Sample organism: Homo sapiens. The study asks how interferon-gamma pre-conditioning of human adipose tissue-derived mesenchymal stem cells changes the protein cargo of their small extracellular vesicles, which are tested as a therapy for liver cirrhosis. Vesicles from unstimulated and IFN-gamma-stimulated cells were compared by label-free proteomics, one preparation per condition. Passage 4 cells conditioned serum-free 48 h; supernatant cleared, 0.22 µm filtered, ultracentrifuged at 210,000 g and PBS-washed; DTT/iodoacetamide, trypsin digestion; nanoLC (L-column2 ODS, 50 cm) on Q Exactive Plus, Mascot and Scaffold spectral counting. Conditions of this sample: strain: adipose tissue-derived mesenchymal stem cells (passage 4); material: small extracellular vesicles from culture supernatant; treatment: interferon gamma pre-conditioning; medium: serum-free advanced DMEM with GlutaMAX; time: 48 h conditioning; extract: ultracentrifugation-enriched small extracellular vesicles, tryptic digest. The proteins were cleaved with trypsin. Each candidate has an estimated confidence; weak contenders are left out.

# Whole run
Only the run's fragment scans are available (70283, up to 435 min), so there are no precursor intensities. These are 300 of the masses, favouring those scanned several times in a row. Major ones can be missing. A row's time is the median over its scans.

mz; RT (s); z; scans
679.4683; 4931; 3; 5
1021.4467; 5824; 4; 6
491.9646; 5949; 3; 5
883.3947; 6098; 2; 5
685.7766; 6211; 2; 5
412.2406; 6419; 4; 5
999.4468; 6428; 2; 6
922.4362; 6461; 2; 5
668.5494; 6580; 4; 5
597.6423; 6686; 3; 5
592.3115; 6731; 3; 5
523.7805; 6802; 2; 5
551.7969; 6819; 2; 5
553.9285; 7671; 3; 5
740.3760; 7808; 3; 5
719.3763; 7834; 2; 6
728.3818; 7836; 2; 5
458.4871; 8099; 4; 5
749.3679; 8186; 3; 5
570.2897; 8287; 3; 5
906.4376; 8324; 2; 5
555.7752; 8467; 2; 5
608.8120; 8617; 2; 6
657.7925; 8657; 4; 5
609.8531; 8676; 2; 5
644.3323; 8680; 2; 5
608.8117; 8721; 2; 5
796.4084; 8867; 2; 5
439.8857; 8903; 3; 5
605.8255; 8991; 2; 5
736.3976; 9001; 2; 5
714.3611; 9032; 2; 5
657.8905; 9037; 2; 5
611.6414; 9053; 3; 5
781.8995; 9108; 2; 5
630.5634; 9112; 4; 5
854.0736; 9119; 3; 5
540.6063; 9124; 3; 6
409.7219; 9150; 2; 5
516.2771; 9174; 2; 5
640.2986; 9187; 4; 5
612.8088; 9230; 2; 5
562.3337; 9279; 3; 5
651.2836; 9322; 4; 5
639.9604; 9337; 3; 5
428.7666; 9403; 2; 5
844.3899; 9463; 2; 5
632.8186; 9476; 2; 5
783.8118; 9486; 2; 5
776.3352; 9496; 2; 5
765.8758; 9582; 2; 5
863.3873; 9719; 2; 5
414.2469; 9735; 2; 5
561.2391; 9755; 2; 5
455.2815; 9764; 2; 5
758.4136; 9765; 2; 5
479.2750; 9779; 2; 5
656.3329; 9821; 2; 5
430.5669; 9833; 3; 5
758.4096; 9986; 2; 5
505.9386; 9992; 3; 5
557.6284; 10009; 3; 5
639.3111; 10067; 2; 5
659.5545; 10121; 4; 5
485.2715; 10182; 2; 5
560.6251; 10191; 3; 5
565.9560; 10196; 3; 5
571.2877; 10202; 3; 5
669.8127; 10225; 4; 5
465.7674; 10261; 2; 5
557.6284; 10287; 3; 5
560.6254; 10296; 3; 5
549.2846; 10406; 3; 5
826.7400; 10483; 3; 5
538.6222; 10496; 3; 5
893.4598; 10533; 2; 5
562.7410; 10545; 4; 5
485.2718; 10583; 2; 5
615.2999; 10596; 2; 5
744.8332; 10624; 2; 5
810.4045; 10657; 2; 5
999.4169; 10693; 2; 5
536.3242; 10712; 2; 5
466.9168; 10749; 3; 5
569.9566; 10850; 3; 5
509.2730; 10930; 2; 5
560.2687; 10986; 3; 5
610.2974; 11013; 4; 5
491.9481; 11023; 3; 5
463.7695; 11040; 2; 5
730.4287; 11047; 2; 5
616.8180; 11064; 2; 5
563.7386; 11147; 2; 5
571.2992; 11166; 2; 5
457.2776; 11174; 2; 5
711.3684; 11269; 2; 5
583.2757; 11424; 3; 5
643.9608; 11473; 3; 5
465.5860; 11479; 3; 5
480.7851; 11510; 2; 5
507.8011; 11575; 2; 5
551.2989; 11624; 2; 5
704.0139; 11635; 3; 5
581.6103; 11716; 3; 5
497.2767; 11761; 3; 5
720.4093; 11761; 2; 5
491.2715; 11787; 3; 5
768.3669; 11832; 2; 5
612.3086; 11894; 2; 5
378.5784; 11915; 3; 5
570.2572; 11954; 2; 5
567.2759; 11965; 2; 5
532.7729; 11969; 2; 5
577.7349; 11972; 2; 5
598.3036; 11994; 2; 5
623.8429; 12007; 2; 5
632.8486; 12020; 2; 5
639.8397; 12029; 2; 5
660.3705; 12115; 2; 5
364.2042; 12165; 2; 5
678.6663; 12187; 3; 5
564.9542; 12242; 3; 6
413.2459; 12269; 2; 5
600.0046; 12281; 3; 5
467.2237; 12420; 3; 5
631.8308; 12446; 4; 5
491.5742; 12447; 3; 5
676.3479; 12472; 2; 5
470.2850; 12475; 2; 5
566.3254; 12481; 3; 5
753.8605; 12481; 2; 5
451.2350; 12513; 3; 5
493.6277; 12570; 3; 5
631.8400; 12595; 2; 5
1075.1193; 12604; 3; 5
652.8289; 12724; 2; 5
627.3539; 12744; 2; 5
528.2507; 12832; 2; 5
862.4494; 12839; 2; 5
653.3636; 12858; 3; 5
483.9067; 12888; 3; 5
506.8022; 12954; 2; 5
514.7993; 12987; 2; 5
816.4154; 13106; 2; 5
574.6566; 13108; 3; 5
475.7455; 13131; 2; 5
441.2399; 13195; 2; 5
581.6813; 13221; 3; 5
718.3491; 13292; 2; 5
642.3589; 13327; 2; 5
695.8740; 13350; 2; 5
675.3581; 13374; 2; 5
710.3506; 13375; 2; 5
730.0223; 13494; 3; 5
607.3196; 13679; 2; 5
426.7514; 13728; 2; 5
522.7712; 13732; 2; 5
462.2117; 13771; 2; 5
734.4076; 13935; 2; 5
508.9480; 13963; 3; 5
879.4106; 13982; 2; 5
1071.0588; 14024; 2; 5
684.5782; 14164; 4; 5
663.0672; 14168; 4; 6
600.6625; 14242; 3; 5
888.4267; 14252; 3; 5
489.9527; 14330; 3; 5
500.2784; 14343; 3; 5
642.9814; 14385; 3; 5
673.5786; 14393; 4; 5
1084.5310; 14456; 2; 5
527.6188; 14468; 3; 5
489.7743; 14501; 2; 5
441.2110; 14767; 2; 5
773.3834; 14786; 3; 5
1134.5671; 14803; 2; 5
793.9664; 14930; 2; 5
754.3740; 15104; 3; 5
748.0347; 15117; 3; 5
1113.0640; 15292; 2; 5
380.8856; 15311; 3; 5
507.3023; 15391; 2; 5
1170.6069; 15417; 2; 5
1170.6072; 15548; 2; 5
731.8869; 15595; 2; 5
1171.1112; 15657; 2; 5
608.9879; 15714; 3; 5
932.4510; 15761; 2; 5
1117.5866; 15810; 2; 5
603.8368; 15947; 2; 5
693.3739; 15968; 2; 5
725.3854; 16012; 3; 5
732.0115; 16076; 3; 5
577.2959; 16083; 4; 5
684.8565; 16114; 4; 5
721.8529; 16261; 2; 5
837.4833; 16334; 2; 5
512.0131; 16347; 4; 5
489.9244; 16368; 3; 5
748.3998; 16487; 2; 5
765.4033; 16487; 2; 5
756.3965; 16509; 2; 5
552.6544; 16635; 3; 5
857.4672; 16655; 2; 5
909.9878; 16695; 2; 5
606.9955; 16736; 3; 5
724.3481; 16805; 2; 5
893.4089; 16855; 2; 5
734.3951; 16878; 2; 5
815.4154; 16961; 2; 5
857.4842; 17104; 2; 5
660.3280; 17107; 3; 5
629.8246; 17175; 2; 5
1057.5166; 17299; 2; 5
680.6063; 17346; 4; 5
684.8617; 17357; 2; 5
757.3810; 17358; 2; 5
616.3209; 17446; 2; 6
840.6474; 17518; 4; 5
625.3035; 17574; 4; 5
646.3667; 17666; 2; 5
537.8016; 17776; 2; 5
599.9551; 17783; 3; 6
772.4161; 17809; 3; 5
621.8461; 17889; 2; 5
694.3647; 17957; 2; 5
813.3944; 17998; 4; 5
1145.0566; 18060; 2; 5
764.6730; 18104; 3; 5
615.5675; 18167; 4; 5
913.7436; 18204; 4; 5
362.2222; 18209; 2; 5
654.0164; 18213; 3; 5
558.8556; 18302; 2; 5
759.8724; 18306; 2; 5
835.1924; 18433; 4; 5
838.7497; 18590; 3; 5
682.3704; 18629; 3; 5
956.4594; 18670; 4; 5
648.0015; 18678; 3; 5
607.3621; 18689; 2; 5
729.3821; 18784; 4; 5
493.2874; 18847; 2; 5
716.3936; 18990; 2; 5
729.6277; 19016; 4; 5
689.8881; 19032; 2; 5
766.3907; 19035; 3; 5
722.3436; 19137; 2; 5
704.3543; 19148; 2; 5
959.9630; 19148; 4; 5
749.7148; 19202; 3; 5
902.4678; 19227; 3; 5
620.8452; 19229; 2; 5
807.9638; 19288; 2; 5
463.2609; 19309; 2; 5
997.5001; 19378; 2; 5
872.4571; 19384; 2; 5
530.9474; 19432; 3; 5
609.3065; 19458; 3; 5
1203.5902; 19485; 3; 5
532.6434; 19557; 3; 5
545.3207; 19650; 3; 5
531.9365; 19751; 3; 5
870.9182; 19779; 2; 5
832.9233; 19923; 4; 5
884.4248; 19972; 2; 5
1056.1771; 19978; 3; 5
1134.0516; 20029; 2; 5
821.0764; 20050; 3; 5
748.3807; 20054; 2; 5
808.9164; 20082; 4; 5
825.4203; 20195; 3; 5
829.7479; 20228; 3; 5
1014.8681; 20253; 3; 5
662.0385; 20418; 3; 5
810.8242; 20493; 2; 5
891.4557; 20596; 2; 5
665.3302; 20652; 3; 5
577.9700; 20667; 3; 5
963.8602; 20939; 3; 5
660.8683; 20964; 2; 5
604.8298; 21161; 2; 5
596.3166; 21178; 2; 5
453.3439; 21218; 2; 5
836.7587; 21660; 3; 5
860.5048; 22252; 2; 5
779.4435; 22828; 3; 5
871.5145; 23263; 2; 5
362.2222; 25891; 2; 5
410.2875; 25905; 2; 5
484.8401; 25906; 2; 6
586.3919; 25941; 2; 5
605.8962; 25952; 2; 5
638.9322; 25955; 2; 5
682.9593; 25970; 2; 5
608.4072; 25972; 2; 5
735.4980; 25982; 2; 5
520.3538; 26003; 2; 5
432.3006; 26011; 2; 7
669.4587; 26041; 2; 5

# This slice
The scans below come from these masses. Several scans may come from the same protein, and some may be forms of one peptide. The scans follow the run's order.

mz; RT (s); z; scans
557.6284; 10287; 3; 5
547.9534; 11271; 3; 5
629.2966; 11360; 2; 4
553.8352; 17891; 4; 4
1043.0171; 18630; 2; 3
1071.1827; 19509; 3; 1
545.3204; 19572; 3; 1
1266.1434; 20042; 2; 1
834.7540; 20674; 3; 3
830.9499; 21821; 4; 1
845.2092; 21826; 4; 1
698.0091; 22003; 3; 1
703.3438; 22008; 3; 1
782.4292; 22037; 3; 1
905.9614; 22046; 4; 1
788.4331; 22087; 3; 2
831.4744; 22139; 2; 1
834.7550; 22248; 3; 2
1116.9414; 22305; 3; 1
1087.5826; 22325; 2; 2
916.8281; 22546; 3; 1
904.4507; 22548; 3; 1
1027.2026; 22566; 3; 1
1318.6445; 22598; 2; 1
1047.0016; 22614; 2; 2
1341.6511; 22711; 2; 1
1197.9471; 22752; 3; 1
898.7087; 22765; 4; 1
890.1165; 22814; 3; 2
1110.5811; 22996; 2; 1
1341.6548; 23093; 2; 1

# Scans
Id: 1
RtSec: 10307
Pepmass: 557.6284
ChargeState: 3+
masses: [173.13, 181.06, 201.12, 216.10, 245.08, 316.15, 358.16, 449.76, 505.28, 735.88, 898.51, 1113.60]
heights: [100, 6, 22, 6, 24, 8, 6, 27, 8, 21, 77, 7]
Peaks accounted for: a2 (173.13); b2 (201.12); SQ internal (216.10); DE internal (245.08); b3 (316.15); LDE internal (358.16); y7^2+ (449.76); y12^2+ (735.88); y7 (898.51); y9 (1113.60)
Rank 1: SLDEISQPAQE(cam)LKR
Match probability: 30%
Competing matches: SLDEISQPAQELK(cam)R (prob. 5%)
The site of the modification is ambiguous.

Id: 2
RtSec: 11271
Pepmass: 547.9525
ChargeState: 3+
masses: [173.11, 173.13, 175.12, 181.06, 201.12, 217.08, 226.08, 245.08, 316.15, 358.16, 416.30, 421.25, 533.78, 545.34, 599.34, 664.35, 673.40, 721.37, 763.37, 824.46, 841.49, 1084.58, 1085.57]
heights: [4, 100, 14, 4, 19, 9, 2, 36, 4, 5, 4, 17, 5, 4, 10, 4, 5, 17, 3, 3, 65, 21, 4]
Peaks accounted for: a2 (173.13); y1 (175.12); b2 (201.12); DE-CO internal (217.08); DE internal (245.08); b3 (316.15); LDE internal (358.16); y3 (416.30); y7^2+ (421.25); y9-H2O^2+ (533.78); y4 (545.34); y10^2+ (599.34); y5 (673.40); y12^2+ (721.37); y7-NH3 (824.46); y7 (841.49); y9 (1084.58)
Rank 1: SLDEIS(fo)QPAQELKR
Match probability: 90%

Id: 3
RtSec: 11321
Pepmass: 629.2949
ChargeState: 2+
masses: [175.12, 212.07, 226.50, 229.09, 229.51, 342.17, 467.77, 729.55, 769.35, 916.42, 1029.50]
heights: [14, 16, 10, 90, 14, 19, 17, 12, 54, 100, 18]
Peaks accounted for: y1 (175.12); b2-NH3 (212.07); b2 (229.09); b3 (342.17); y7 (769.35); y8 (916.42); y9 (1029.50)
Rank 1: NNLFTS(fo)SAGYR
Match probability: 15%
Competing matches: NNLFTSS(fo)AGYR (prob. 15%); NNLFT(fo)SSAGYR (prob. 10%)
The site of the modification is ambiguous.

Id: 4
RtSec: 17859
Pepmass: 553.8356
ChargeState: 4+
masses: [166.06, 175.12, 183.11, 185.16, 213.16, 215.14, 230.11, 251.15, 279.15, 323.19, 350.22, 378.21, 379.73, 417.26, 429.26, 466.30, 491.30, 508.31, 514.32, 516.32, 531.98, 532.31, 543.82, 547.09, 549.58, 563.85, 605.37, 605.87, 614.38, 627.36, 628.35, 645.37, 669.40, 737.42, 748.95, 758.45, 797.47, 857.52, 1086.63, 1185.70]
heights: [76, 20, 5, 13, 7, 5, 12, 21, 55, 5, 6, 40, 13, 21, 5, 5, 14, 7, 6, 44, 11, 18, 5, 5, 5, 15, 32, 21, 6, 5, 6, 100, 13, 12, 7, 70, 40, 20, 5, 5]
Peaks accounted for: b1 (166.06); y1 (175.12); IV-CO internal (185.16); IV internal (213.16); TI internal (215.14); TQ internal (230.11); a2 (251.15); b2 (279.15); y5^2+ (323.19); a3 (350.22); b3 (378.21); y6^2+ (379.73); y3 (417.26); y7^2+ (429.26); b4 (491.30); PPTIV internal (508.31); b9^2+ (514.32); y4 (516.32); y14^3+ (531.98); y14^3+ M+1 (532.31); y9^2+ (543.82); precursor-NH3^4+ (549.58); b10^2+ (563.85); b11-H2O^2+ (605.37); b11-NH3^2+ (605.87); b11^2+ (614.38); y5-H2O (627.36); y5 (645.37); b12-H2O^2+ (669.40); y13^2+ (748.95); y6 (758.45); y14^2+ (797.47); y7 (857.52); y9 (1086.63); y10 (1185.70)
Rank 1: (fo)-HIVLKPPTIVTQVIEVNKR
Match probability: 90%

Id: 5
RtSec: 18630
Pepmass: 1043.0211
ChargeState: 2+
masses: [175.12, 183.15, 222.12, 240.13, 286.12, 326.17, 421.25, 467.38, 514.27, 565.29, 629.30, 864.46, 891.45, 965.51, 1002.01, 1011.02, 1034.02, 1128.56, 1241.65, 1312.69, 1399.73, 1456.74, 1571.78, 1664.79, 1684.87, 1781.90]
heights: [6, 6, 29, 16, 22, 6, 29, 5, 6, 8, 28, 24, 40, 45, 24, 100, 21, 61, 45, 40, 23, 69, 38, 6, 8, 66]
Peaks accounted for: y1 (175.12); b2-CH4SO (240.13); b2-H2O (286.12); PLD internal (326.17); y3 (421.25); b4 (514.27); b5-CH4SO (565.29); b5 (629.30); y8 (864.46); y17^2+ (891.45); y9 (965.51); precursor-CH4SO^2+ (1011.02); precursor-H2O^2+ (1034.02); y10 (1128.56); y11 (1241.65); y12 (1312.69); y13 (1399.73); y14 (1456.74); y15 (1571.78); b16 (1664.79); y16 (1684.87); y17 (1781.90)
Rank 1: (fo)-M(ox)KPLDGSALYTGSALDFVR
Match probability: 85%

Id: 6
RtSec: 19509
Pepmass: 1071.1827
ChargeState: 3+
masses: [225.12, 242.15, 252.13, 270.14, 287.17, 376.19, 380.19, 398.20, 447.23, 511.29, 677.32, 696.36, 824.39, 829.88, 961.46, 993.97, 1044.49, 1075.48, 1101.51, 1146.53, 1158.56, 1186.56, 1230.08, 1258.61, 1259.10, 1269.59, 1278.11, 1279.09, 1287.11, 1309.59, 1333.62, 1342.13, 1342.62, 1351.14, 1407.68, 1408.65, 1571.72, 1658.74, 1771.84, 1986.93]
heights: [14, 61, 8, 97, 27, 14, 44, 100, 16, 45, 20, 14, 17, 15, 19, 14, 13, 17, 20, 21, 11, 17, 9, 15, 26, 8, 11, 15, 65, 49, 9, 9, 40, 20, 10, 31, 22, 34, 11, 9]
Peaks accounted for: a2 (242.15); b2-H2O (252.13); b2 (270.14); y4 (376.19); b3-H2O (380.19); b3 (398.20); y5 (447.23); b4 (511.29); y7 (677.32); b6 (696.36); y8 (824.39); y15^2+ (829.88); y9 (961.46); y19^2+ (993.97); y20^2+ (1044.49); y10 (1075.48); y21^2+ (1101.51); y11 (1146.53); y23^2+ (1186.56); y24^2+ (1230.08); b24-H2O^2+ (1259.10); y26-H2O^2+ (1278.11); y26^2+ (1287.11); y12 (1309.59); y27-H2O^2+ (1342.13); y27-NH3^2+ (1342.62); y27^2+ (1351.14); y28^2+ (1407.68); y13 (1408.65); y14 (1571.72); y15 (1658.74); y16 (1771.84); y19 (1986.93)
Rank 1: (fo)-QLQLQGGSGLNTGSALSYVYANHFTEAGGSR
Match probability: 90%

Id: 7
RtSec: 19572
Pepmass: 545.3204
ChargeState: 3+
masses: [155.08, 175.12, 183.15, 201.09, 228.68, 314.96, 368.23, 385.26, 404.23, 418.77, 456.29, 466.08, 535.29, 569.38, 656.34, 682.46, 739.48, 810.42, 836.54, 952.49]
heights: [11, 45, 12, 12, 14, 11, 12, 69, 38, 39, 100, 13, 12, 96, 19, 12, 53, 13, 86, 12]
Peaks accounted for: PG internal (155.08); y1 (175.12); y3-NH3 (368.23); y3 (385.26); y8^2+ (418.77); y4 (456.29); y5 (569.38); PLQGM(ox)L internal (656.34); y6 (682.46); y7 (739.48); y8 (836.54); b10 (952.49)
Rank 1: AAPLQGM(ox)LPGLLAPLR
Match probability: 90%

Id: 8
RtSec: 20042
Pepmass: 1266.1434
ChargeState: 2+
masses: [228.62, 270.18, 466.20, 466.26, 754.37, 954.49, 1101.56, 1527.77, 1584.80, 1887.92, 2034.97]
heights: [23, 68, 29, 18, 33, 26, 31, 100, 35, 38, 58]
Peaks accounted for: b3 (270.18); y6 (754.37); y8 (954.49); b10 (1101.56); y13 (1527.77); y16 (1887.92); y17 (2034.97)
Rank 1: VGLVQFSD(cam)TPVTEFSLNTYQTK
Match probability: 25%
Competing matches: VGLVQFSDTPVTE(cam)FSLNTYQTK (prob. 15%)
The site of the modification is ambiguous.

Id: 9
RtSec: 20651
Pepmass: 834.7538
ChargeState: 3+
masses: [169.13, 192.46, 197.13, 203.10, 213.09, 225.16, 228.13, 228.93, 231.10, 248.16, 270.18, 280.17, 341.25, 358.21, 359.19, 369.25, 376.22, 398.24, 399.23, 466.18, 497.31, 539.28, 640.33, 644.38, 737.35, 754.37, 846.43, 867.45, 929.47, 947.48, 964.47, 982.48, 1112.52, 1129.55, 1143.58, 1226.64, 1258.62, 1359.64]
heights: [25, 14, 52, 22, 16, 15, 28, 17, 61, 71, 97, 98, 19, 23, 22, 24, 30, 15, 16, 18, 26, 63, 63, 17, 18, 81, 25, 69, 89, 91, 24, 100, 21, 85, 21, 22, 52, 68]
Peaks accounted for: PV-CO internal (169.13); PV internal (197.13); TE-CO internal (203.10); TE-H2O internal (213.09); VQ internal (228.13); TE internal (231.10); y2 (248.16); b3 (270.18); a4 (341.25); y3-H2O (358.21); y3-NH3 (359.19); b4 (369.25); y3 (376.22); GLVQ internal (398.24); b5 (497.31); y4 (539.28); y5 (640.33); b6 (644.38); y6-NH3 (737.35); y6 (754.37); b8 (846.43); y7 (867.45); b9-H2O (929.47); b9 (947.48); y8-H2O (964.47); y8 (982.48); y9-NH3 (1112.52); y9 (1129.55); b12-H2O (1226.64); y11 (1359.64)
Rank 1: VGLVQFSDTPVTEFS(fo)LNTYQTK
Match probability: 90%

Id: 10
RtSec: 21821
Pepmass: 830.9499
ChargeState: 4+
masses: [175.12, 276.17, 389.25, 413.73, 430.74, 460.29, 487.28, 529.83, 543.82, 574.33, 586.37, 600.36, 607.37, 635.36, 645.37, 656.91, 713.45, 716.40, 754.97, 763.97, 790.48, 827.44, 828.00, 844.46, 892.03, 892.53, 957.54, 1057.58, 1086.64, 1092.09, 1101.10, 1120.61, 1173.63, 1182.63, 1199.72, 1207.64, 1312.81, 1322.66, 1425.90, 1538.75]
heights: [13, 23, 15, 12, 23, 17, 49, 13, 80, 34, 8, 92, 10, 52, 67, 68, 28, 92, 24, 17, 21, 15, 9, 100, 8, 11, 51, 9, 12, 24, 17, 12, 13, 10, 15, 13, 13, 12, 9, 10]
Peaks accounted for: y1 (175.12); y2 (276.17); y3 (389.25); y8-H2O^2+ (413.73); b7^2+ (430.74); y4 (460.29); b8^2+ (487.28); b9^2+ (543.82); y5 (574.33); b10^2+ (600.36); a5 (607.37); b5 (635.36); y6 (645.37); b11^2+ (656.91); b12^2+ (713.45); y7 (716.40); b13-H2O^2+ (754.97); b13^2+ (763.97); b14-H2O^2+ (790.48); y8-NH3 (827.44); b15^2+ (828.00); y8 (844.46); b16^2+ (892.03); b16^2+ M+1 (892.53); y9 (957.54); b19^2+ (1057.58); b9 (1086.64); b20-H2O^2+ (1092.09); b20^2+ (1101.10); y10 (1120.61); b21-H2O^2+ (1173.63); b21^2+ (1182.63); b10 (1199.72); y11 (1207.64); b11 (1312.81); y12 (1322.66); b12 (1425.90); y14 (1538.75)
Rank 1: IREHVPQLLLLLTAGQSEDSYLQAANALTR
Match probability: 90%

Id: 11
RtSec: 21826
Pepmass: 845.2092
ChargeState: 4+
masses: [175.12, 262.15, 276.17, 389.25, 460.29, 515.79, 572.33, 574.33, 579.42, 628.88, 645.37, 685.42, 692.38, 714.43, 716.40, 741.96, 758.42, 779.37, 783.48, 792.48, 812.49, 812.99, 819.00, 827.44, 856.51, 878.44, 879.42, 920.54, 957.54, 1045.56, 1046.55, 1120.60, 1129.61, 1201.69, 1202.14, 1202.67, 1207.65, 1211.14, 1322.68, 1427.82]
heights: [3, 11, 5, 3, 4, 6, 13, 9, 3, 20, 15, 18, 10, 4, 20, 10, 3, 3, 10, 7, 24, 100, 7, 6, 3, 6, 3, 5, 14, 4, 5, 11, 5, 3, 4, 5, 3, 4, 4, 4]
Peaks accounted for: y1 (175.12); y2 (276.17); y3 (389.25); y4 (460.29); b8^2+ (515.79); b9^2+ (572.33); y5 (574.33); b10^2+ (628.88); y6 (645.37); b11^2+ (685.42); b5 (692.38); y7 (716.40); b12^2+ (741.96); b13-H2O^2+ (783.48); b13^2+ (792.48); b14-H2O^2+ (819.00); y8-NH3 (827.44); b15^2+ (856.51); b16^2+ (920.54); y9 (957.54); y10 (1120.60); b20^2+ (1129.61); b21-H2O^2+ (1202.14); y11 (1207.65); b21^2+ (1211.14); y12 (1322.68)
Rank 1: IREH(cam)VPQLLLLLTAGQSEDSYLQAANALTR
Match probability: 35%
Competing matches: IRE(cam)HVPQLLLLLTAGQSEDSYLQAANALTR (prob. 30%); (cam)-IREHVPQLLLLLTAGQSEDSYLQAANALTR (prob. 10%)
The site of the modification is ambiguous.

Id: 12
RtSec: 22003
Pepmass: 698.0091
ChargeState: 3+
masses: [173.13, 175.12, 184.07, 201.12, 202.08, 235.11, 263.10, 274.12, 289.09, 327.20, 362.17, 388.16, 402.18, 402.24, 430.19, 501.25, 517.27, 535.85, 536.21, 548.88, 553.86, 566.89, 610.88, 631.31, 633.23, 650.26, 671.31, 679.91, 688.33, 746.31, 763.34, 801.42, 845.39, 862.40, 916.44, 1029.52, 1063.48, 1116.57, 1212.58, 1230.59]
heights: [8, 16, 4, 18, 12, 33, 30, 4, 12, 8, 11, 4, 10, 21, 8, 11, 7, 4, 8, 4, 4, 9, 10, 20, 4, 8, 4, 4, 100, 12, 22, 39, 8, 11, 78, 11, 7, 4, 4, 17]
Peaks accounted for: no ion series assigned
Rank 1: no reliable match

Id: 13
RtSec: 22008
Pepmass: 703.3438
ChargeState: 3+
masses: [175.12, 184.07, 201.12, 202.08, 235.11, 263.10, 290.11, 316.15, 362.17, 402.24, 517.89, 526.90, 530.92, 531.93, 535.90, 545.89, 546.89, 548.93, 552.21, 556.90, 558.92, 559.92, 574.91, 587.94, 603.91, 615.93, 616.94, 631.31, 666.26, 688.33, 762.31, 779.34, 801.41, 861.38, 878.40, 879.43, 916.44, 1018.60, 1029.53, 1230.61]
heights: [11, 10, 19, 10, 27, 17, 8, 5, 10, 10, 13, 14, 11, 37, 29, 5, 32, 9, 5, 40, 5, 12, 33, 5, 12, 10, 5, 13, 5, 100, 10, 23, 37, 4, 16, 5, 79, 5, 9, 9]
Peaks accounted for: no ion series assigned
Rank 1: unidentified

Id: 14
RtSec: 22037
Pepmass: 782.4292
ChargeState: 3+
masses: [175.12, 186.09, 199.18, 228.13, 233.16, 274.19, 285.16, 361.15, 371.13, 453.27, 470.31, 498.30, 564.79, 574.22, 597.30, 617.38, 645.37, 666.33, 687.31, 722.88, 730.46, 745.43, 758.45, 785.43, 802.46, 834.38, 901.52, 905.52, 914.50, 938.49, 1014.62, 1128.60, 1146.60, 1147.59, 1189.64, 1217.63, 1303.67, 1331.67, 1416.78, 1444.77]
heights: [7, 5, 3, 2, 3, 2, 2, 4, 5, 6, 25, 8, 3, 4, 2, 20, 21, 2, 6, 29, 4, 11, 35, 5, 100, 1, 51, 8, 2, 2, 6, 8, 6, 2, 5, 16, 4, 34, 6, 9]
Peaks accounted for: y1 (175.12); AN internal (186.09); NL internal (228.13); y2 (274.19); VGQ internal (285.16); y4 (470.31); b4 (498.30); b10-H2O^2+ (564.79); y5 (617.38); b5 (645.37); b12^2+ (666.33); b13^2+ (722.88); a6 (730.46); y6 (745.43); b6 (758.45); y7-NH3 (785.43); y7 (802.46); y8 (901.52); b7 (905.52); b17^2+ (938.49); y9 (1014.62); b10 (1146.60); a11 (1189.64); b11 (1217.63); a12 (1303.67); b12 (1331.67); b13 (1444.77)
Rank 1: RDILFLFD(-h2o)GSANLVGQFPVVR
Match probability: 70%
Competing matches: RDILFLFDGS(-h2o)ANLVGQFPVVR (prob. 15%)
The site of the modification is ambiguous.

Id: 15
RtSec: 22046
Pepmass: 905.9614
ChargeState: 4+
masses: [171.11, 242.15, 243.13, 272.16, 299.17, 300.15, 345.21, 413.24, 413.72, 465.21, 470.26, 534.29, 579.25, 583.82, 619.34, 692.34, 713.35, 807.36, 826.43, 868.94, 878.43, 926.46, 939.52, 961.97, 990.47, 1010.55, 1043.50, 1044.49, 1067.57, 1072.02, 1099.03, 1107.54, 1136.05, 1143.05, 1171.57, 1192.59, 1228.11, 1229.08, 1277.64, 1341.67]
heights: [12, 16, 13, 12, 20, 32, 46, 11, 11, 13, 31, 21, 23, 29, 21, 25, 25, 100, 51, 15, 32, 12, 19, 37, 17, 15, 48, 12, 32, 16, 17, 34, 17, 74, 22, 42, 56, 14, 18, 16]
Peaks accounted for: b1 (171.11); IQ internal (242.15); EI internal (243.13); a2 (272.16); IGQ internal (299.17); b2 (300.15); y3 (345.21); b3 (413.24); y7-H2O^2+ (413.72); b4 (470.26); b6 (713.35); b7 (826.43); y14^2+ (868.94); y15^2+ (926.46); b8 (939.52); y16^2+ (961.97); y8-NH3 (990.47); y17^2+ (1043.50); b9 (1067.57); y18-NH3^2+ (1099.03); y18^2+ (1107.54); y19^2+ (1143.05); y20^2+ (1192.59); y21^2+ (1228.11); y22^2+ (1277.64); y23^2+ (1341.67)
Rank 1: (cam)-LEIGQDLIQVAVAQYADTVRPEFYFNTHPTK
Match probability: 55%
Competing matches: LE(cam)IGQDLIQVAVAQYADTVRPEFYFNTHPTK (prob. 30%); LEIGQD(cam)LIQVAVAQYADTVRPEFYFNTHPTK (prob. 5%)
The site of the modification is ambiguous.

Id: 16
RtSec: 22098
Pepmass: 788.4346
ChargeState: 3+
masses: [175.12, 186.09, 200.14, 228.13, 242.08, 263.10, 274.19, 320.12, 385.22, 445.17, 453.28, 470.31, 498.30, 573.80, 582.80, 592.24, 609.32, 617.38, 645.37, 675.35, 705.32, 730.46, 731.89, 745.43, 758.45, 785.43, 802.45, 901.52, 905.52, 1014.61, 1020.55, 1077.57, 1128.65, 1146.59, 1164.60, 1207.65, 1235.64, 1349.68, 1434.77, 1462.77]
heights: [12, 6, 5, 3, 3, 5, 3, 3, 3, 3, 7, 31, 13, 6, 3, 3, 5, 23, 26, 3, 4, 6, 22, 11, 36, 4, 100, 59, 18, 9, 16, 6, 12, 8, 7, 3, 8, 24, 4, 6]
Peaks accounted for: y1 (175.12); AN internal (186.09); NL-CO internal (200.14); NL internal (228.13); FD internal (263.10); y2 (274.19); FDG internal (320.12); b3 (385.22); y4-NH3 (453.28); y4 (470.31); b4 (498.30); b10-H2O^2+ (573.80); b10^2+ (582.80); b11-H2O^2+ (609.32); y5 (617.38); b5 (645.37); b12^2+ (675.35); a6 (730.46); b13^2+ (731.89); y6 (745.43); b6 (758.45); y7-NH3 (785.43); y7 (802.45); y8 (901.52); b7 (905.52); y9 (1014.61); b8 (1020.55); b9 (1077.57); y10 (1128.65); b10-H2O (1146.59); b10 (1164.60); a11 (1207.65); b11 (1235.64); b12 (1349.68); a13 (1434.77); b13 (1462.77)
Rank 1: RDILFLFDGSANLVGQFPVVR
Match probability: 99%

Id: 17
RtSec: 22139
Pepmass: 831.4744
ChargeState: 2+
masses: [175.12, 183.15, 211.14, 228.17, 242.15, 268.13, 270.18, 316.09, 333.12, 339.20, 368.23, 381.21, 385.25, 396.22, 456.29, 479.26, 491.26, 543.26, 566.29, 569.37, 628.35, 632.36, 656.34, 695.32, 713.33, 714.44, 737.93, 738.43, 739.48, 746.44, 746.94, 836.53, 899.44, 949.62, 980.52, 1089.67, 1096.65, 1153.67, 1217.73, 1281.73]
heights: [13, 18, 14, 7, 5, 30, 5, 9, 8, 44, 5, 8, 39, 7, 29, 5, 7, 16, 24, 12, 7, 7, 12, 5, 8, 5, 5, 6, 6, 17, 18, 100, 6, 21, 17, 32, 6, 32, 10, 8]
Against scan 7, this peptide measures about 27.99 Da heavier. Shared peaks include that scan's y1, y3, y4, y5, y7 and y8.
Peaks accounted for: y1 (175.12); PL-CO internal (183.15); PL internal (211.14); LQ internal (242.15); b3 (268.13); QGM(ox) internal (333.12); PLQ internal (339.20); y3-NH3 (368.23); b4 (381.21); y3 (385.25); PLQG internal (396.22); y4 (456.29); b5-H2O (491.26); PLQGM(ox) internal (543.26); b6 (566.29); y5 (569.37); PLQGM(ox)L internal (656.34); b7-H2O (695.32); b7 (713.33); y14-CH4SO^2+ (714.44); y14-NH3^2+ (737.93); y14-NH3^2+ M+1 (738.43); y7 (739.48); y14^2+ (746.44); y14^2+ M+1 (746.94); y8 (836.53); y9 (949.62); y11-CH4SO (1089.67); y10 (1096.65); y11 (1153.67); y12-CH4SO (1217.73); y12 (1281.73)
Rank 1: (fo)-AAPLQGM(ox)LPGLLAPLR
Match probability: 85%

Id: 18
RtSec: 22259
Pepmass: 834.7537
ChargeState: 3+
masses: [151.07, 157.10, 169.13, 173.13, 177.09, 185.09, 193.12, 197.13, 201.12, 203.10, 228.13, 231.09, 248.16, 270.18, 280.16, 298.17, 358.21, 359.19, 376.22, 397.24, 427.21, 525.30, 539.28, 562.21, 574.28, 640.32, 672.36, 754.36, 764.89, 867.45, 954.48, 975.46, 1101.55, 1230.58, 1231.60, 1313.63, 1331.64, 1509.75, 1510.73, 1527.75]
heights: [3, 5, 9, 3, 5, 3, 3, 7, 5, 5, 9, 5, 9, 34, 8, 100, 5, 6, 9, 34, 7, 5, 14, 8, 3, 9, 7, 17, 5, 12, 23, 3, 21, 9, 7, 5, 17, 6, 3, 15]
Same precursor as scan 9, but 27 min later. A modification may sit on another residue here, which would move the fragments between the two sites. Shared peaks include scan 9's y2, y3, y4, y5, y6 and y7.
Peaks accounted for: PV-CO internal (169.13); b2 (185.09); PV internal (197.13); VT internal (201.12); TE-CO internal (203.10); VQ internal (228.13); TE internal (231.09); y2 (248.16); a3 (270.18); b3-H2O (280.16); b3 (298.17); y3-H2O (358.21); y3-NH3 (359.19); y3 (376.22); b4 (397.24); PVTE internal (427.21); b5 (525.30); y4 (539.28); PVTEF internal (574.28); y5 (640.32); b6 (672.36); y6 (754.36); y7 (867.45); y8 (954.48); b9 (975.46); y9 (1101.55); y10 (1230.58); y11-H2O (1313.63); y11 (1331.64); y13-H2O (1509.75); y13-NH3 (1510.73); y13 (1527.75)
Rank 1: (fo)-VGLVQFSDTPVTEFSLNTYQTK
Match probability: 90%

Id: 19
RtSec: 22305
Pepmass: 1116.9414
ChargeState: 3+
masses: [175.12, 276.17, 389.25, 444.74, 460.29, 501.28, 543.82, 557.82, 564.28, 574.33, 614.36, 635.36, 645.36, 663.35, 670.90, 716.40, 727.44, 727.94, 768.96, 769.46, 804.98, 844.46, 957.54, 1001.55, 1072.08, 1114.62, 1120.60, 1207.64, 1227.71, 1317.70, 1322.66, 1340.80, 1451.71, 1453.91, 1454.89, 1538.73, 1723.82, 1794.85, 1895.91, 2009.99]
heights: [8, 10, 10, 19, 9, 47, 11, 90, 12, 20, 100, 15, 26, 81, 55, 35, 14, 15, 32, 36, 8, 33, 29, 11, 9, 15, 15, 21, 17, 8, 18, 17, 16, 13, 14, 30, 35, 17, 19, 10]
Compared with scan 10, the neutral mass is about 28.03 Da heavier. Recurring here: scan 10's y6, y7, y8, y9, y10, y11, y12 and y14.
Peaks accounted for: y1 (175.12); y2 (276.17); y3 (389.25); b7^2+ (444.74); y4 (460.29); b8^2+ (501.28); b9^2+ (557.82); b4 (564.28); y5 (574.33); b10^2+ (614.36); a5 (635.36); y6 (645.36); b5 (663.35); b11^2+ (670.90); y7 (716.40); b12^2+ (727.44); b12^2+ M+1 (727.94); b13-H2O^2+ (768.96); b13-H2O^2+ M+1 (769.46); y8 (844.46); y9 (957.54); b8 (1001.55); b9 (1114.62); y10 (1120.60); y11 (1207.64); b10 (1227.71); y12 (1322.66); b11 (1340.80); y13 (1451.71); y14 (1538.73); y16 (1723.82); y17 (1794.85); y18 (1895.91)
Rank 1: (fo)-IREHVPQLLLLLTAGQSEDSYLQAANALTR
Match probability: 70%

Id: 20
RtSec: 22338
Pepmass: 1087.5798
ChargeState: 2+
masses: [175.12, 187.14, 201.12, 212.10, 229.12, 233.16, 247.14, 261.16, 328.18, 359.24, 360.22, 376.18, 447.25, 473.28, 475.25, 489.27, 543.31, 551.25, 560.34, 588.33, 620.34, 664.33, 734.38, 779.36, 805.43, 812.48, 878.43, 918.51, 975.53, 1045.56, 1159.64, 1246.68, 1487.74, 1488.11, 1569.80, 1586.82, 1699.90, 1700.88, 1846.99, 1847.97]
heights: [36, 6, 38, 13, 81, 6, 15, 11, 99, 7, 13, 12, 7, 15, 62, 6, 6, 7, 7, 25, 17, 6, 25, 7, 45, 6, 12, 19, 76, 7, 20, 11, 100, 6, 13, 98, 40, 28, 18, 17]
Peaks accounted for: y1 (175.12); a2 (201.12); b2 (229.12); FL-CO internal (233.16); VF internal (247.14); FL internal (261.16); b3 (328.18); y3 (359.24); IVF internal (360.22); a4 (447.25); y4 (473.28); b4 (475.25); a5 (560.34); b5 (588.33); y5 (620.34); y6 (734.38); y7 (805.43); y8 (918.51); y9 (975.53); y11 (1159.64); y12 (1246.68); y15 (1487.74); y16-NH3 (1569.80); y16 (1586.82); y17 (1699.90)
Rank 1: DIVFLVD(-h2o)GSSALGLANFNAIR
Match probability: 70%
Competing matches: DIVFLVDGS(-h2o)SALGLANFNAIR (prob. 15%)
The site of the modification is ambiguous.

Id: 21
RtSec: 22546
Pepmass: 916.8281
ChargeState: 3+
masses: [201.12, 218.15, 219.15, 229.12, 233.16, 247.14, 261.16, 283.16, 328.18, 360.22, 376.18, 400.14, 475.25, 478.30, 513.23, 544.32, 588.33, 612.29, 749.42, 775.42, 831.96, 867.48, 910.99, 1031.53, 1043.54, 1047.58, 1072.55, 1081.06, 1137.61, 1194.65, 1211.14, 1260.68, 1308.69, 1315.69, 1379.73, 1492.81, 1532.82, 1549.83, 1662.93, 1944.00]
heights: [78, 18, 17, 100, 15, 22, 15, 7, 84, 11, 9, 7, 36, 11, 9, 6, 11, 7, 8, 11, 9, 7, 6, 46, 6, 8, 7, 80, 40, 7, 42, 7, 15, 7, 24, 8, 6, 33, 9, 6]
Peaks accounted for: a2 (201.12); y2 (218.15); VF-CO internal (219.15); b2 (229.12); FL-CO internal (233.16); VF internal (247.14); FL internal (261.16); b3 (328.18); IVF internal (360.22); DFI internal (376.18); b4 (475.25); y4 (478.30); b5 (588.33); y6 (749.42); y14^2+ (775.42); y15^2+ (831.96); y16^2+ (867.48); y17^2+ (910.99); y20^2+ (1031.53); y9 (1047.58); y21-NH3^2+ (1072.55); y21^2+ (1081.06); y22^2+ (1137.61); y10 (1194.65); y23^2+ (1211.14); y24^2+ (1260.68); y11 (1308.69); y12 (1379.73); y13 (1492.81); y14 (1549.83); y15 (1662.93)
Rank 1: DIVFLVD(-h2o)GSSALGLANFNAIRDFIAK
Match probability: 70%
Competing matches: DIVFLVDGS(-h2o)SALGLANFNAIRDFIAK (prob. 15%)
The site of the modification is ambiguous.

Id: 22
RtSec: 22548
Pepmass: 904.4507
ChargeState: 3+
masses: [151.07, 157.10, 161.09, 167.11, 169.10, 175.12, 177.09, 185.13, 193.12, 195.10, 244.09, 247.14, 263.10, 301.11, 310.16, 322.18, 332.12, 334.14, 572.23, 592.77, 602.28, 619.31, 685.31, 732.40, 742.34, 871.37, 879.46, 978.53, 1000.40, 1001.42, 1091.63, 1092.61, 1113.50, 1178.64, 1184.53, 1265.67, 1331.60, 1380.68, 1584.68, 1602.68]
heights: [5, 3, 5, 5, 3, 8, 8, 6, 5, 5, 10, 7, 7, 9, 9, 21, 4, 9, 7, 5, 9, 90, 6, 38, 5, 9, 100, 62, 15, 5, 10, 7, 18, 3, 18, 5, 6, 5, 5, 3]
Peaks accounted for: y1 (175.12); IA internal (185.13); b3 (244.09); VF internal (247.14); FD internal (263.10); y5^2+ (310.16); y2 (322.18); AFD internal (334.14); b6 (572.23); y5-NH3 (602.28); y5 (619.31); b7 (685.31); y6 (732.40); b8 (871.37); y7 (879.46); y8 (978.53); b9 (1000.40); y9 (1091.63); b10 (1113.50); y10 (1178.64); b11 (1184.53); y11 (1265.67); b12 (1331.60); b15-H2O (1602.68)
Rank 1: GADQAELE(cam)EIAFDSSLVFIPAEFR
Match probability: 65%

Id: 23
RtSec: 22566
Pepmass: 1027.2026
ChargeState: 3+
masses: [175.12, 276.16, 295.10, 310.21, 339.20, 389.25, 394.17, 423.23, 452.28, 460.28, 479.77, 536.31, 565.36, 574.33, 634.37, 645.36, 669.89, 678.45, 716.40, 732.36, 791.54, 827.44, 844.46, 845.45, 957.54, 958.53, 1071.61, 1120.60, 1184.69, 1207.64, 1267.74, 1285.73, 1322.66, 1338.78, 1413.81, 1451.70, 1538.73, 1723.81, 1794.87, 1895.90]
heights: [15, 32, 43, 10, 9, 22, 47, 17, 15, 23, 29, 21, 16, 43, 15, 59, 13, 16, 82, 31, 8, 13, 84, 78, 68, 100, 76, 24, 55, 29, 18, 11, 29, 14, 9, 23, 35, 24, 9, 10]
Against scan 10, this peptide measures about 241.18 Da lighter. Shared peaks include scan 10's y6, y7, y8, y9, y10, y11, y12 and y14. Shifted by that mass, divided by the ion's charge: that scan's b5 to 394.17 (b3 here), b9 to 845.45 (b7 here), b9^2+ to 423.23 (b7^2+ here), b10 to 958.53 (b8 here), b10^2+ to 479.77 (b8^2+ here).
Peaks accounted for: y1 (175.12); y2 (276.16); b2 (295.10); PQL internal (339.20); y3 (389.25); b3 (394.17); b7^2+ (423.23); PQLL internal (452.28); y4 (460.28); b8^2+ (479.77); b9^2+ (536.31); PQLLL internal (565.36); y5 (574.33); b11-H2O^2+ (634.37); y6 (645.36); b12-H2O^2+ (669.89); PQLLLL internal (678.45); y7 (716.40); b6 (732.36); b7-H2O (827.44); y8 (844.46); b7 (845.45); y9 (957.54); b8 (958.53); b9 (1071.61); y10 (1120.60); b10 (1184.69); y11 (1207.64); b11-H2O (1267.74); b11 (1285.73); y12 (1322.66); b12-H2O (1338.78); b13 (1413.81); y13 (1451.70); y14 (1538.73); y16 (1723.81); y18 (1895.90)
Rank 1: (fo)-EHVPQLLLLLTAGQSEDSYLQAANALTR
Match probability: 75%

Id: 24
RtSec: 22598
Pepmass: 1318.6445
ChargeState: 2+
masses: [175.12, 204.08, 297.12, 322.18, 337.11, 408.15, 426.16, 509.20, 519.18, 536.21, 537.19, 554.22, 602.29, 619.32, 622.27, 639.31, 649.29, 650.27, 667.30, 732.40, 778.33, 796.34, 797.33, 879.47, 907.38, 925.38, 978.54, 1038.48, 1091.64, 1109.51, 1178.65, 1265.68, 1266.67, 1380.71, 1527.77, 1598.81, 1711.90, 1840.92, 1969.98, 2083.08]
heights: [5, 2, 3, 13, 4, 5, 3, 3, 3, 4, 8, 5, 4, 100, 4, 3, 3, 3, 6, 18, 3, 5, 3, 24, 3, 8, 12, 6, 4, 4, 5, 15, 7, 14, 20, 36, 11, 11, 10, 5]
Peaks accounted for: y1 (175.12); AD(-h2o)Q internal (297.12); y2 (322.18); b4-NH3 (337.11); b5-NH3 (408.15); D(-h2o)QAE internal (426.16); b6-H2O (536.21); b6-NH3 (537.19); b6 (554.22); y5-NH3 (602.29); y5 (619.32); a7 (639.31); b7-H2O (649.29); b7-NH3 (650.27); b7 (667.30); y6 (732.40); b8-H2O (778.33); b8 (796.34); y7 (879.47); b9-H2O (907.38); b9 (925.38); y8 (978.54); b10 (1038.48); b11 (1109.51); y10 (1178.65); y11 (1265.68); y12 (1380.71); y13 (1527.77); y14 (1598.81); y15 (1711.90); y16 (1840.92); y17 (1969.98); y18 (2083.08)
Rank 1: GAD(-h2o)QAELEEIAFDSSLVFIPAEFR
Match probability: 80%
Competing matches: GADQAE(-h2o)LEEIAFDSSLVFIPAEFR (prob. 5%)
The site of the modification is ambiguous.

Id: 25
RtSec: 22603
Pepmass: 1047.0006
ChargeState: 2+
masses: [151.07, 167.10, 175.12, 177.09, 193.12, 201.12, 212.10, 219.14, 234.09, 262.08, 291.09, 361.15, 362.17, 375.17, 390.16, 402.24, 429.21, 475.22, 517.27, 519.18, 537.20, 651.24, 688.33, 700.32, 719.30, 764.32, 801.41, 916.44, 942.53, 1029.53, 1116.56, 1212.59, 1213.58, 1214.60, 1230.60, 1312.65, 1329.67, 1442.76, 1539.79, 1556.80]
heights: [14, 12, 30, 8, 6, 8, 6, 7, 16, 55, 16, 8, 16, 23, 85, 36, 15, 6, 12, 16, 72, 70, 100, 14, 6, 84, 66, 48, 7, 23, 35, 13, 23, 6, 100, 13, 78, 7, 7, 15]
Peaks accounted for: y1 (175.12); SL internal (201.12); M(ox)N-CO internal (234.09); M(ox)N internal (262.08); b2 (291.09); VM(ox)N internal (361.15); a3 (362.17); M(ox)NL internal (375.17); b3 (390.16); y3 (402.24); y4 (517.27); b4-H2O (519.18); b4 (537.20); b5 (651.24); y6 (688.33); b6-CH4SO (700.32); b6 (764.32); y7 (801.41); y8 (916.44); y9 (1029.53); y10 (1116.56); y11-H2O (1212.59); y11-NH3 (1213.58); y11 (1230.60); y12-NH3 (1312.65); y12 (1329.67); y13 (1442.76); y14 (1556.80)
Rank 1: (fo)-DFVM(ox)NLVNSLDIGNDNIR
Match probability: 90%

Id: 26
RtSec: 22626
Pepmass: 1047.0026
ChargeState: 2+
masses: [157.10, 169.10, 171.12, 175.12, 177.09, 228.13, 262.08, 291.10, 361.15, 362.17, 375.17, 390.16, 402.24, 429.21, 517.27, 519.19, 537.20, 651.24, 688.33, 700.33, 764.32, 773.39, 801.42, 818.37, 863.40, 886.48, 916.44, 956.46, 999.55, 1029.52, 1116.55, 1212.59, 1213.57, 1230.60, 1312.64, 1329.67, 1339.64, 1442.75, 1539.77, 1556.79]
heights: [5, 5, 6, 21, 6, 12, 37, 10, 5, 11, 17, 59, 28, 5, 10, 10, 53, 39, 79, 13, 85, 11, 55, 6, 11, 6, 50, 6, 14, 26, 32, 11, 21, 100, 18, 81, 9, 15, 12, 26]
Same precursor as scan 25 and at about the same time. Recurring here: that scan's y7, y8, y9, y10, y11, y12, y13 and y14.
Peaks accounted for: y1 (175.12); NL internal (228.13); M(ox)N internal (262.08); b2 (291.10); VM(ox)N internal (361.15); a3 (362.17); M(ox)NL internal (375.17); b3 (390.16); y3 (402.24); y4 (517.27); b4-H2O (519.19); b4 (537.20); b5 (651.24); y6 (688.33); b6-CH4SO (700.33); b6 (764.32); y7 (801.42); y8 (916.44); y9 (1029.52); y10 (1116.55); y11-H2O (1212.59); y11-NH3 (1213.57); y11 (1230.60); y12-NH3 (1312.64); y12 (1329.67); y13 (1442.75); y14-NH3 (1539.77); y14 (1556.79)
Rank 1: (fo)-DFVM(ox)NLVNSLDIGNDNIR
Match probability: 90%

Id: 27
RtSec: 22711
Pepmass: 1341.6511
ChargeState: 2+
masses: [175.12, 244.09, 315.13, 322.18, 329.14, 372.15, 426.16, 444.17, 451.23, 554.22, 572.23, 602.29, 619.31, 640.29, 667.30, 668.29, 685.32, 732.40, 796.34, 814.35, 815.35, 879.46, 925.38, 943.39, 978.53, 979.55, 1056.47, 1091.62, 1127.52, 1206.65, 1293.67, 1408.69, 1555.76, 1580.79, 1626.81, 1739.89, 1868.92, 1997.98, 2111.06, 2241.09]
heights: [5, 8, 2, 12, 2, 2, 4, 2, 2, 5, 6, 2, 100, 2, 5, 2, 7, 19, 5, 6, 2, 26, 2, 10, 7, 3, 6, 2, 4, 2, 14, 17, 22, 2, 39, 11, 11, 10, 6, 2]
Peaks accounted for: y1 (175.12); b3 (244.09); ADQ internal (315.13); y2 (322.18); QAE internal (329.14); b4 (372.15); b5-NH3 (426.16); DQAE internal (444.17); y3 (451.23); b6-H2O (554.22); b6 (572.23); y5-NH3 (602.29); y5 (619.31); b7-H2O (667.30); b7-NH3 (668.29); b7 (685.32); y6 (732.40); b8-H2O (796.34); b8 (814.35); y7 (879.46); b9-H2O (925.38); b9 (943.39); y8 (978.53); b10 (1056.47); y9 (1091.62); b11 (1127.52); y10 (1206.65); y11 (1293.67); y12 (1408.69); y13 (1555.76); y14 (1626.81); y15 (1739.89); y16 (1868.92); y17 (1997.98); y18 (2111.06)
Rank 1: GADQAELEEIAFDSS(fo)LVFIPAEFR
Match probability: 85%
Competing matches: GADQAELEEIAFDS(fo)SLVFIPAEFR (prob. 5%)
The site of the modification is ambiguous.

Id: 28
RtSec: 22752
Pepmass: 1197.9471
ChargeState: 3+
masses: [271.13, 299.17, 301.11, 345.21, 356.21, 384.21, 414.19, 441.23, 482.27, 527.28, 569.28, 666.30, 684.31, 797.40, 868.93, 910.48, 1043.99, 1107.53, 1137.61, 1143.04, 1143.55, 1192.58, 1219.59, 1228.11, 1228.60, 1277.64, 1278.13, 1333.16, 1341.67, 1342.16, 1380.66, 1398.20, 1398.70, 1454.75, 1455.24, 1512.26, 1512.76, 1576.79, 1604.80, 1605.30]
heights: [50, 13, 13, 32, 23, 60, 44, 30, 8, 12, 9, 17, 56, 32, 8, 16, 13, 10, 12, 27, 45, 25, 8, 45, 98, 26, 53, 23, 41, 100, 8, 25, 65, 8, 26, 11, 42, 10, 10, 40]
Peaks accounted for: b2 (271.13); IGQ internal (299.17); GQD internal (301.11); y3 (345.21); a3 (356.21); b3 (384.21); IGQD internal (414.19); b4 (441.23); y4 (482.27); b5 (569.28); b6-H2O (666.30); b6 (684.31); b7 (797.40); y14^2+ (868.93); b8 (910.48); y18^2+ (1107.53); b10 (1137.61); y19^2+ (1143.04); y19^2+ M+1 (1143.55); y20^2+ (1192.58); y21-NH3^2+ (1219.59); y21^2+ (1228.11); y22^2+ (1277.64); y23-NH3^2+ (1333.16); y23^2+ (1341.67); y23^2+ M+1 (1342.16); y11 (1380.66); y24^2+ (1398.20); y24^2+ M+1 (1398.70); y25^2+ (1454.75); y26^2+ (1512.26); y28^2+ (1604.80)
Rank 1: (fo)-LEIGQDLIQVAVAQYADTVRPEFYFNTHPTK
Match probability: 85%

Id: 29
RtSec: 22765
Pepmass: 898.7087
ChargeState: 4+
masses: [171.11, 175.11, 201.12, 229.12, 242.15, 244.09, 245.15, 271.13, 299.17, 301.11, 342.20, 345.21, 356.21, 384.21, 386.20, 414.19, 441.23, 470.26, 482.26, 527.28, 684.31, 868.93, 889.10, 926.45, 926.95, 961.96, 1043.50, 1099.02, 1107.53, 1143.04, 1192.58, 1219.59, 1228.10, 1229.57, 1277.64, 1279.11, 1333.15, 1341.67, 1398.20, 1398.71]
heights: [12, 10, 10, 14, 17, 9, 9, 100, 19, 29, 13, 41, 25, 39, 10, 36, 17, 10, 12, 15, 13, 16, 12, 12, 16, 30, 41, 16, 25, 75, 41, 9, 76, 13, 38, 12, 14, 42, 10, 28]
The same neutral mass as scan 28, in a different charge state and at about the same time. Shared peaks include scan 28's y14^2+, y18^2+, y19^2+, y20^2+, y21^2+, y22^2+, y23^2+ and y24^2+.
Peaks accounted for: IG internal (171.11); TV internal (201.12); DL internal (229.12); IQ internal (242.15); QD internal (244.09); b2 (271.13); IGQ internal (299.17); GQD internal (301.11); DLI internal (342.20); y3 (345.21); a3 (356.21); b3 (384.21); y7-NH3^2+ (414.19); b4 (441.23); QDLI internal (470.26); y4 (482.26); b6 (684.31); y14^2+ (868.93); y15^2+ (926.45); y15^2+ M+1 (926.95); y16^2+ (961.96); y17^2+ (1043.50); y18-NH3^2+ (1099.02); y18^2+ (1107.53); y19^2+ (1143.04); y20^2+ (1192.58); y21-NH3^2+ (1219.59); y21^2+ (1228.10); y22^2+ (1277.64); y23-NH3^2+ (1333.15); y23^2+ (1341.67); y24^2+ (1398.20); y24^2+ M+1 (1398.71)
Rank 1: (fo)-LEIGQDLIQVAVAQYADTVRPEFYFNTHPTK
Match probability: 85%

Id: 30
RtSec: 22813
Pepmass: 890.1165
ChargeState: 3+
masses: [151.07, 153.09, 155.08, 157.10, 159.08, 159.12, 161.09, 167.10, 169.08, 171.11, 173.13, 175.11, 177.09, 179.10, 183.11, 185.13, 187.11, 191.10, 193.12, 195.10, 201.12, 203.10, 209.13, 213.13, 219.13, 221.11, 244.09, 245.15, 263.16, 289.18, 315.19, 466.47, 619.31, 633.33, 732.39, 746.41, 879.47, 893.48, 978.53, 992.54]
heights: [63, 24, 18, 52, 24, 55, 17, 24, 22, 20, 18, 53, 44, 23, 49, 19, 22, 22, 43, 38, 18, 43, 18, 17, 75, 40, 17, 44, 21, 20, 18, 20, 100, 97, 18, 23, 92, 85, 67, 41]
Peaks accounted for: no ion series assigned
Rank 1: no confident match

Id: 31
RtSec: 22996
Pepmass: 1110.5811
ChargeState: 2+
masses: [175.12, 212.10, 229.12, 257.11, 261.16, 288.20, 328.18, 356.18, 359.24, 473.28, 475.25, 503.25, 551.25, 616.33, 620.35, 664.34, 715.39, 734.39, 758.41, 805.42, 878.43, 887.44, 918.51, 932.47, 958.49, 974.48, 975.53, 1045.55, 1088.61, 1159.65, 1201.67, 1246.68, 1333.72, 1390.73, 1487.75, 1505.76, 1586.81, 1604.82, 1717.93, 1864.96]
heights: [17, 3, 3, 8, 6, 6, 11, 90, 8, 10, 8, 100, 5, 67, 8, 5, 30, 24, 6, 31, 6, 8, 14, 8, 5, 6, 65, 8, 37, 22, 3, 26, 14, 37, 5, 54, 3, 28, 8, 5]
Peaks accounted for: y1 (175.12); a2 (229.12); b2 (257.11); FL internal (261.16); y2 (288.20); a3 (328.18); b3 (356.18); y3 (359.24); y4 (473.28); a4 (475.25); b4 (503.25); b5 (616.33); y5 (620.35); b6 (715.39); y6 (734.39); y7 (805.42); b8 (887.44); y8 (918.51); y9-NH3 (958.49); b9 (974.48); y9 (975.53); y10 (1088.61); y11 (1159.65); y12 (1246.68); y13 (1333.72); y14 (1390.73); y15-H2O (1487.75); y15 (1505.76); y16-H2O (1586.81); y16 (1604.82)
Rank 1: (fo)-DIVFLVDGSSALGLANFNAIR
Match probability: 90%

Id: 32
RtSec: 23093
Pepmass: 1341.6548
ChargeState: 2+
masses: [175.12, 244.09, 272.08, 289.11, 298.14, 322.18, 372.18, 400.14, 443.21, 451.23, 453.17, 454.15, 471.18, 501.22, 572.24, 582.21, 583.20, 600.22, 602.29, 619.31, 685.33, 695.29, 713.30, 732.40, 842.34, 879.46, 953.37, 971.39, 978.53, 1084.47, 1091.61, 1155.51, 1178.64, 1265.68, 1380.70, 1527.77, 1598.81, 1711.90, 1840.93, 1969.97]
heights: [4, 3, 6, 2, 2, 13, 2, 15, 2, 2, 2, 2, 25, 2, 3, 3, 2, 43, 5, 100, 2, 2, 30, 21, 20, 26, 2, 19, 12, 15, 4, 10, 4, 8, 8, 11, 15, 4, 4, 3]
The same precursor as scan 27, but 6 min later. A modification may sit on another residue here, which would move the fragments between the two sites. Recurring here: scan 27's y1, y2, y3, y5, y6, y7, y8 and y9.
Peaks accounted for: y1 (175.12); a3 (244.09); b3 (272.08); PAE internal (298.14); y2 (322.18); ELE internal (372.18); b4 (400.14); AELE internal (443.21); y3 (451.23); b5-H2O (453.17); b5-NH3 (454.15); b5 (471.18); ELEE internal (501.22); b6-H2O (582.21); b6-NH3 (583.20); b6 (600.22); y5-NH3 (602.29); y5 (619.31); b7-H2O (695.29); b7 (713.30); y6 (732.40); b8 (842.34); y7 (879.46); b9-H2O (953.37); b9 (971.39); y8 (978.53); b10 (1084.47); y9 (1091.61); b11 (1155.51); y10 (1178.64); y11 (1265.68); y12 (1380.70); y13 (1527.77); y14 (1598.81); y15 (1711.90); y16 (1840.93); y17 (1969.97)
Rank 1: (fo)-GADQAELEEIAFDSSLVFIPAEFR
Match probability: 90%

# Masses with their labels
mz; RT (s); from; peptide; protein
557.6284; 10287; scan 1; SLDEISQPAQE(cam)LKR (only a guess); COL6A3, if the peptide is right
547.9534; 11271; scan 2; SLDEIS(fo)QPAQELKR; COL6A3
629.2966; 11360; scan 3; NNLFTS(fo)SAGYR (only a guess); COL6A3, if the peptide is right
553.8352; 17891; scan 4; (fo)-HIVLKPPTIVTQVIEVNKR; COL6A3
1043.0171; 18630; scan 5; (fo)-M(ox)KPLDGSALYTGSALDFVR; COL6A3
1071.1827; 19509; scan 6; (fo)-QLQLQGGSGLNTGSALSYVYANHFTEAGGSR; COL6A3
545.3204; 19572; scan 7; AAPLQGM(ox)LPGLLAPLR; COL6A3
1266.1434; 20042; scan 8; VGLVQFSD(cam)TPVTEFSLNTYQTK (only a guess); COL6A3, if the peptide is right
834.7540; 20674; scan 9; VGLVQFSDTPVTEFS(fo)LNTYQTK; COL6A3
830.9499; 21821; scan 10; IREHVPQLLLLLTAGQSEDSYLQAANALTR; COL6A3
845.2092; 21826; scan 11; IREH(cam)VPQLLLLLTAGQSEDSYLQAANALTR (only a guess); COL6A3, if the peptide is right
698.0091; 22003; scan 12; unknown; -
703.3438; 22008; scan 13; unknown; -
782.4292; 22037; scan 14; RDILFLFD(-h2o)GSANLVGQFPVVR (site uncertain); COL6A3
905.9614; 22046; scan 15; (cam)-LEIGQDLIQVAVAQYADTVRPEFYFNTHPTK (site uncertain); COL6A3
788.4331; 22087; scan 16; RDILFLFDGSANLVGQFPVVR; COL6A3
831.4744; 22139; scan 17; (fo)-AAPLQGM(ox)LPGLLAPLR; COL6A3
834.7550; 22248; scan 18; (fo)-VGLVQFSDTPVTEFSLNTYQTK; COL6A3
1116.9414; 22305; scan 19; (fo)-IREHVPQLLLLLTAGQSEDSYLQAANALTR (uncertain); COL6A3, if the peptide is right
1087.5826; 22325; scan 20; DIVFLVD(-h2o)GSSALGLANFNAIR (site uncertain); COL6A3
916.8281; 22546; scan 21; DIVFLVD(-h2o)GSSALGLANFNAIRDFIAK (site uncertain); COL6A3
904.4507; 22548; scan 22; GADQAELE(cam)EIAFDSSLVFIPAEFR (uncertain); COL6A3, if the peptide is right
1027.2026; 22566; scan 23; (fo)-EHVPQLLLLLTAGQSEDSYLQAANALTR (uncertain); COL6A3, if the peptide is right
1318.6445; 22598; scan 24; GAD(-h2o)QAELEEIAFDSSLVFIPAEFR (site uncertain); COL6A3
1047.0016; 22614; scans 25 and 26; (fo)-DFVM(ox)NLVNSLDIGNDNIR; COL6A3
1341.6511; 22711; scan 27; GADQAELEEIAFDSS(fo)LVFIPAEFR (site uncertain); COL6A3
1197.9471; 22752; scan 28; (fo)-LEIGQDLIQVAVAQYADTVRPEFYFNTHPTK; COL6A3
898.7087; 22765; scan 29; (fo)-LEIGQDLIQVAVAQYADTVRPEFYFNTHPTK; COL6A3
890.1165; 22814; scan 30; unknown; -
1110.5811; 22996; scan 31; (fo)-DIVFLVDGSSALGLANFNAIR; COL6A3
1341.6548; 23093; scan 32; (fo)-GADQAELEEIAFDSSLVFIPAEFR; COL6A3

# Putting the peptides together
- Scans 2, 4, 5, 6, 7, 9, 10, 14, 15, 16, 17, 18, 20, 21, 24, 25, 26, 27, 28, 29, 31 and 32: 13 peptides of Collagen alpha-3(VI) chain (COL6A3, P12111). These scans cover residues 426-470, 475-505, 515-533, 561-574, 586-625, 660-699, 708-768 and 836-856 of its 3177 residues. Scans 1, 3, 8, 11, 19, 22 and 23 may belong here too.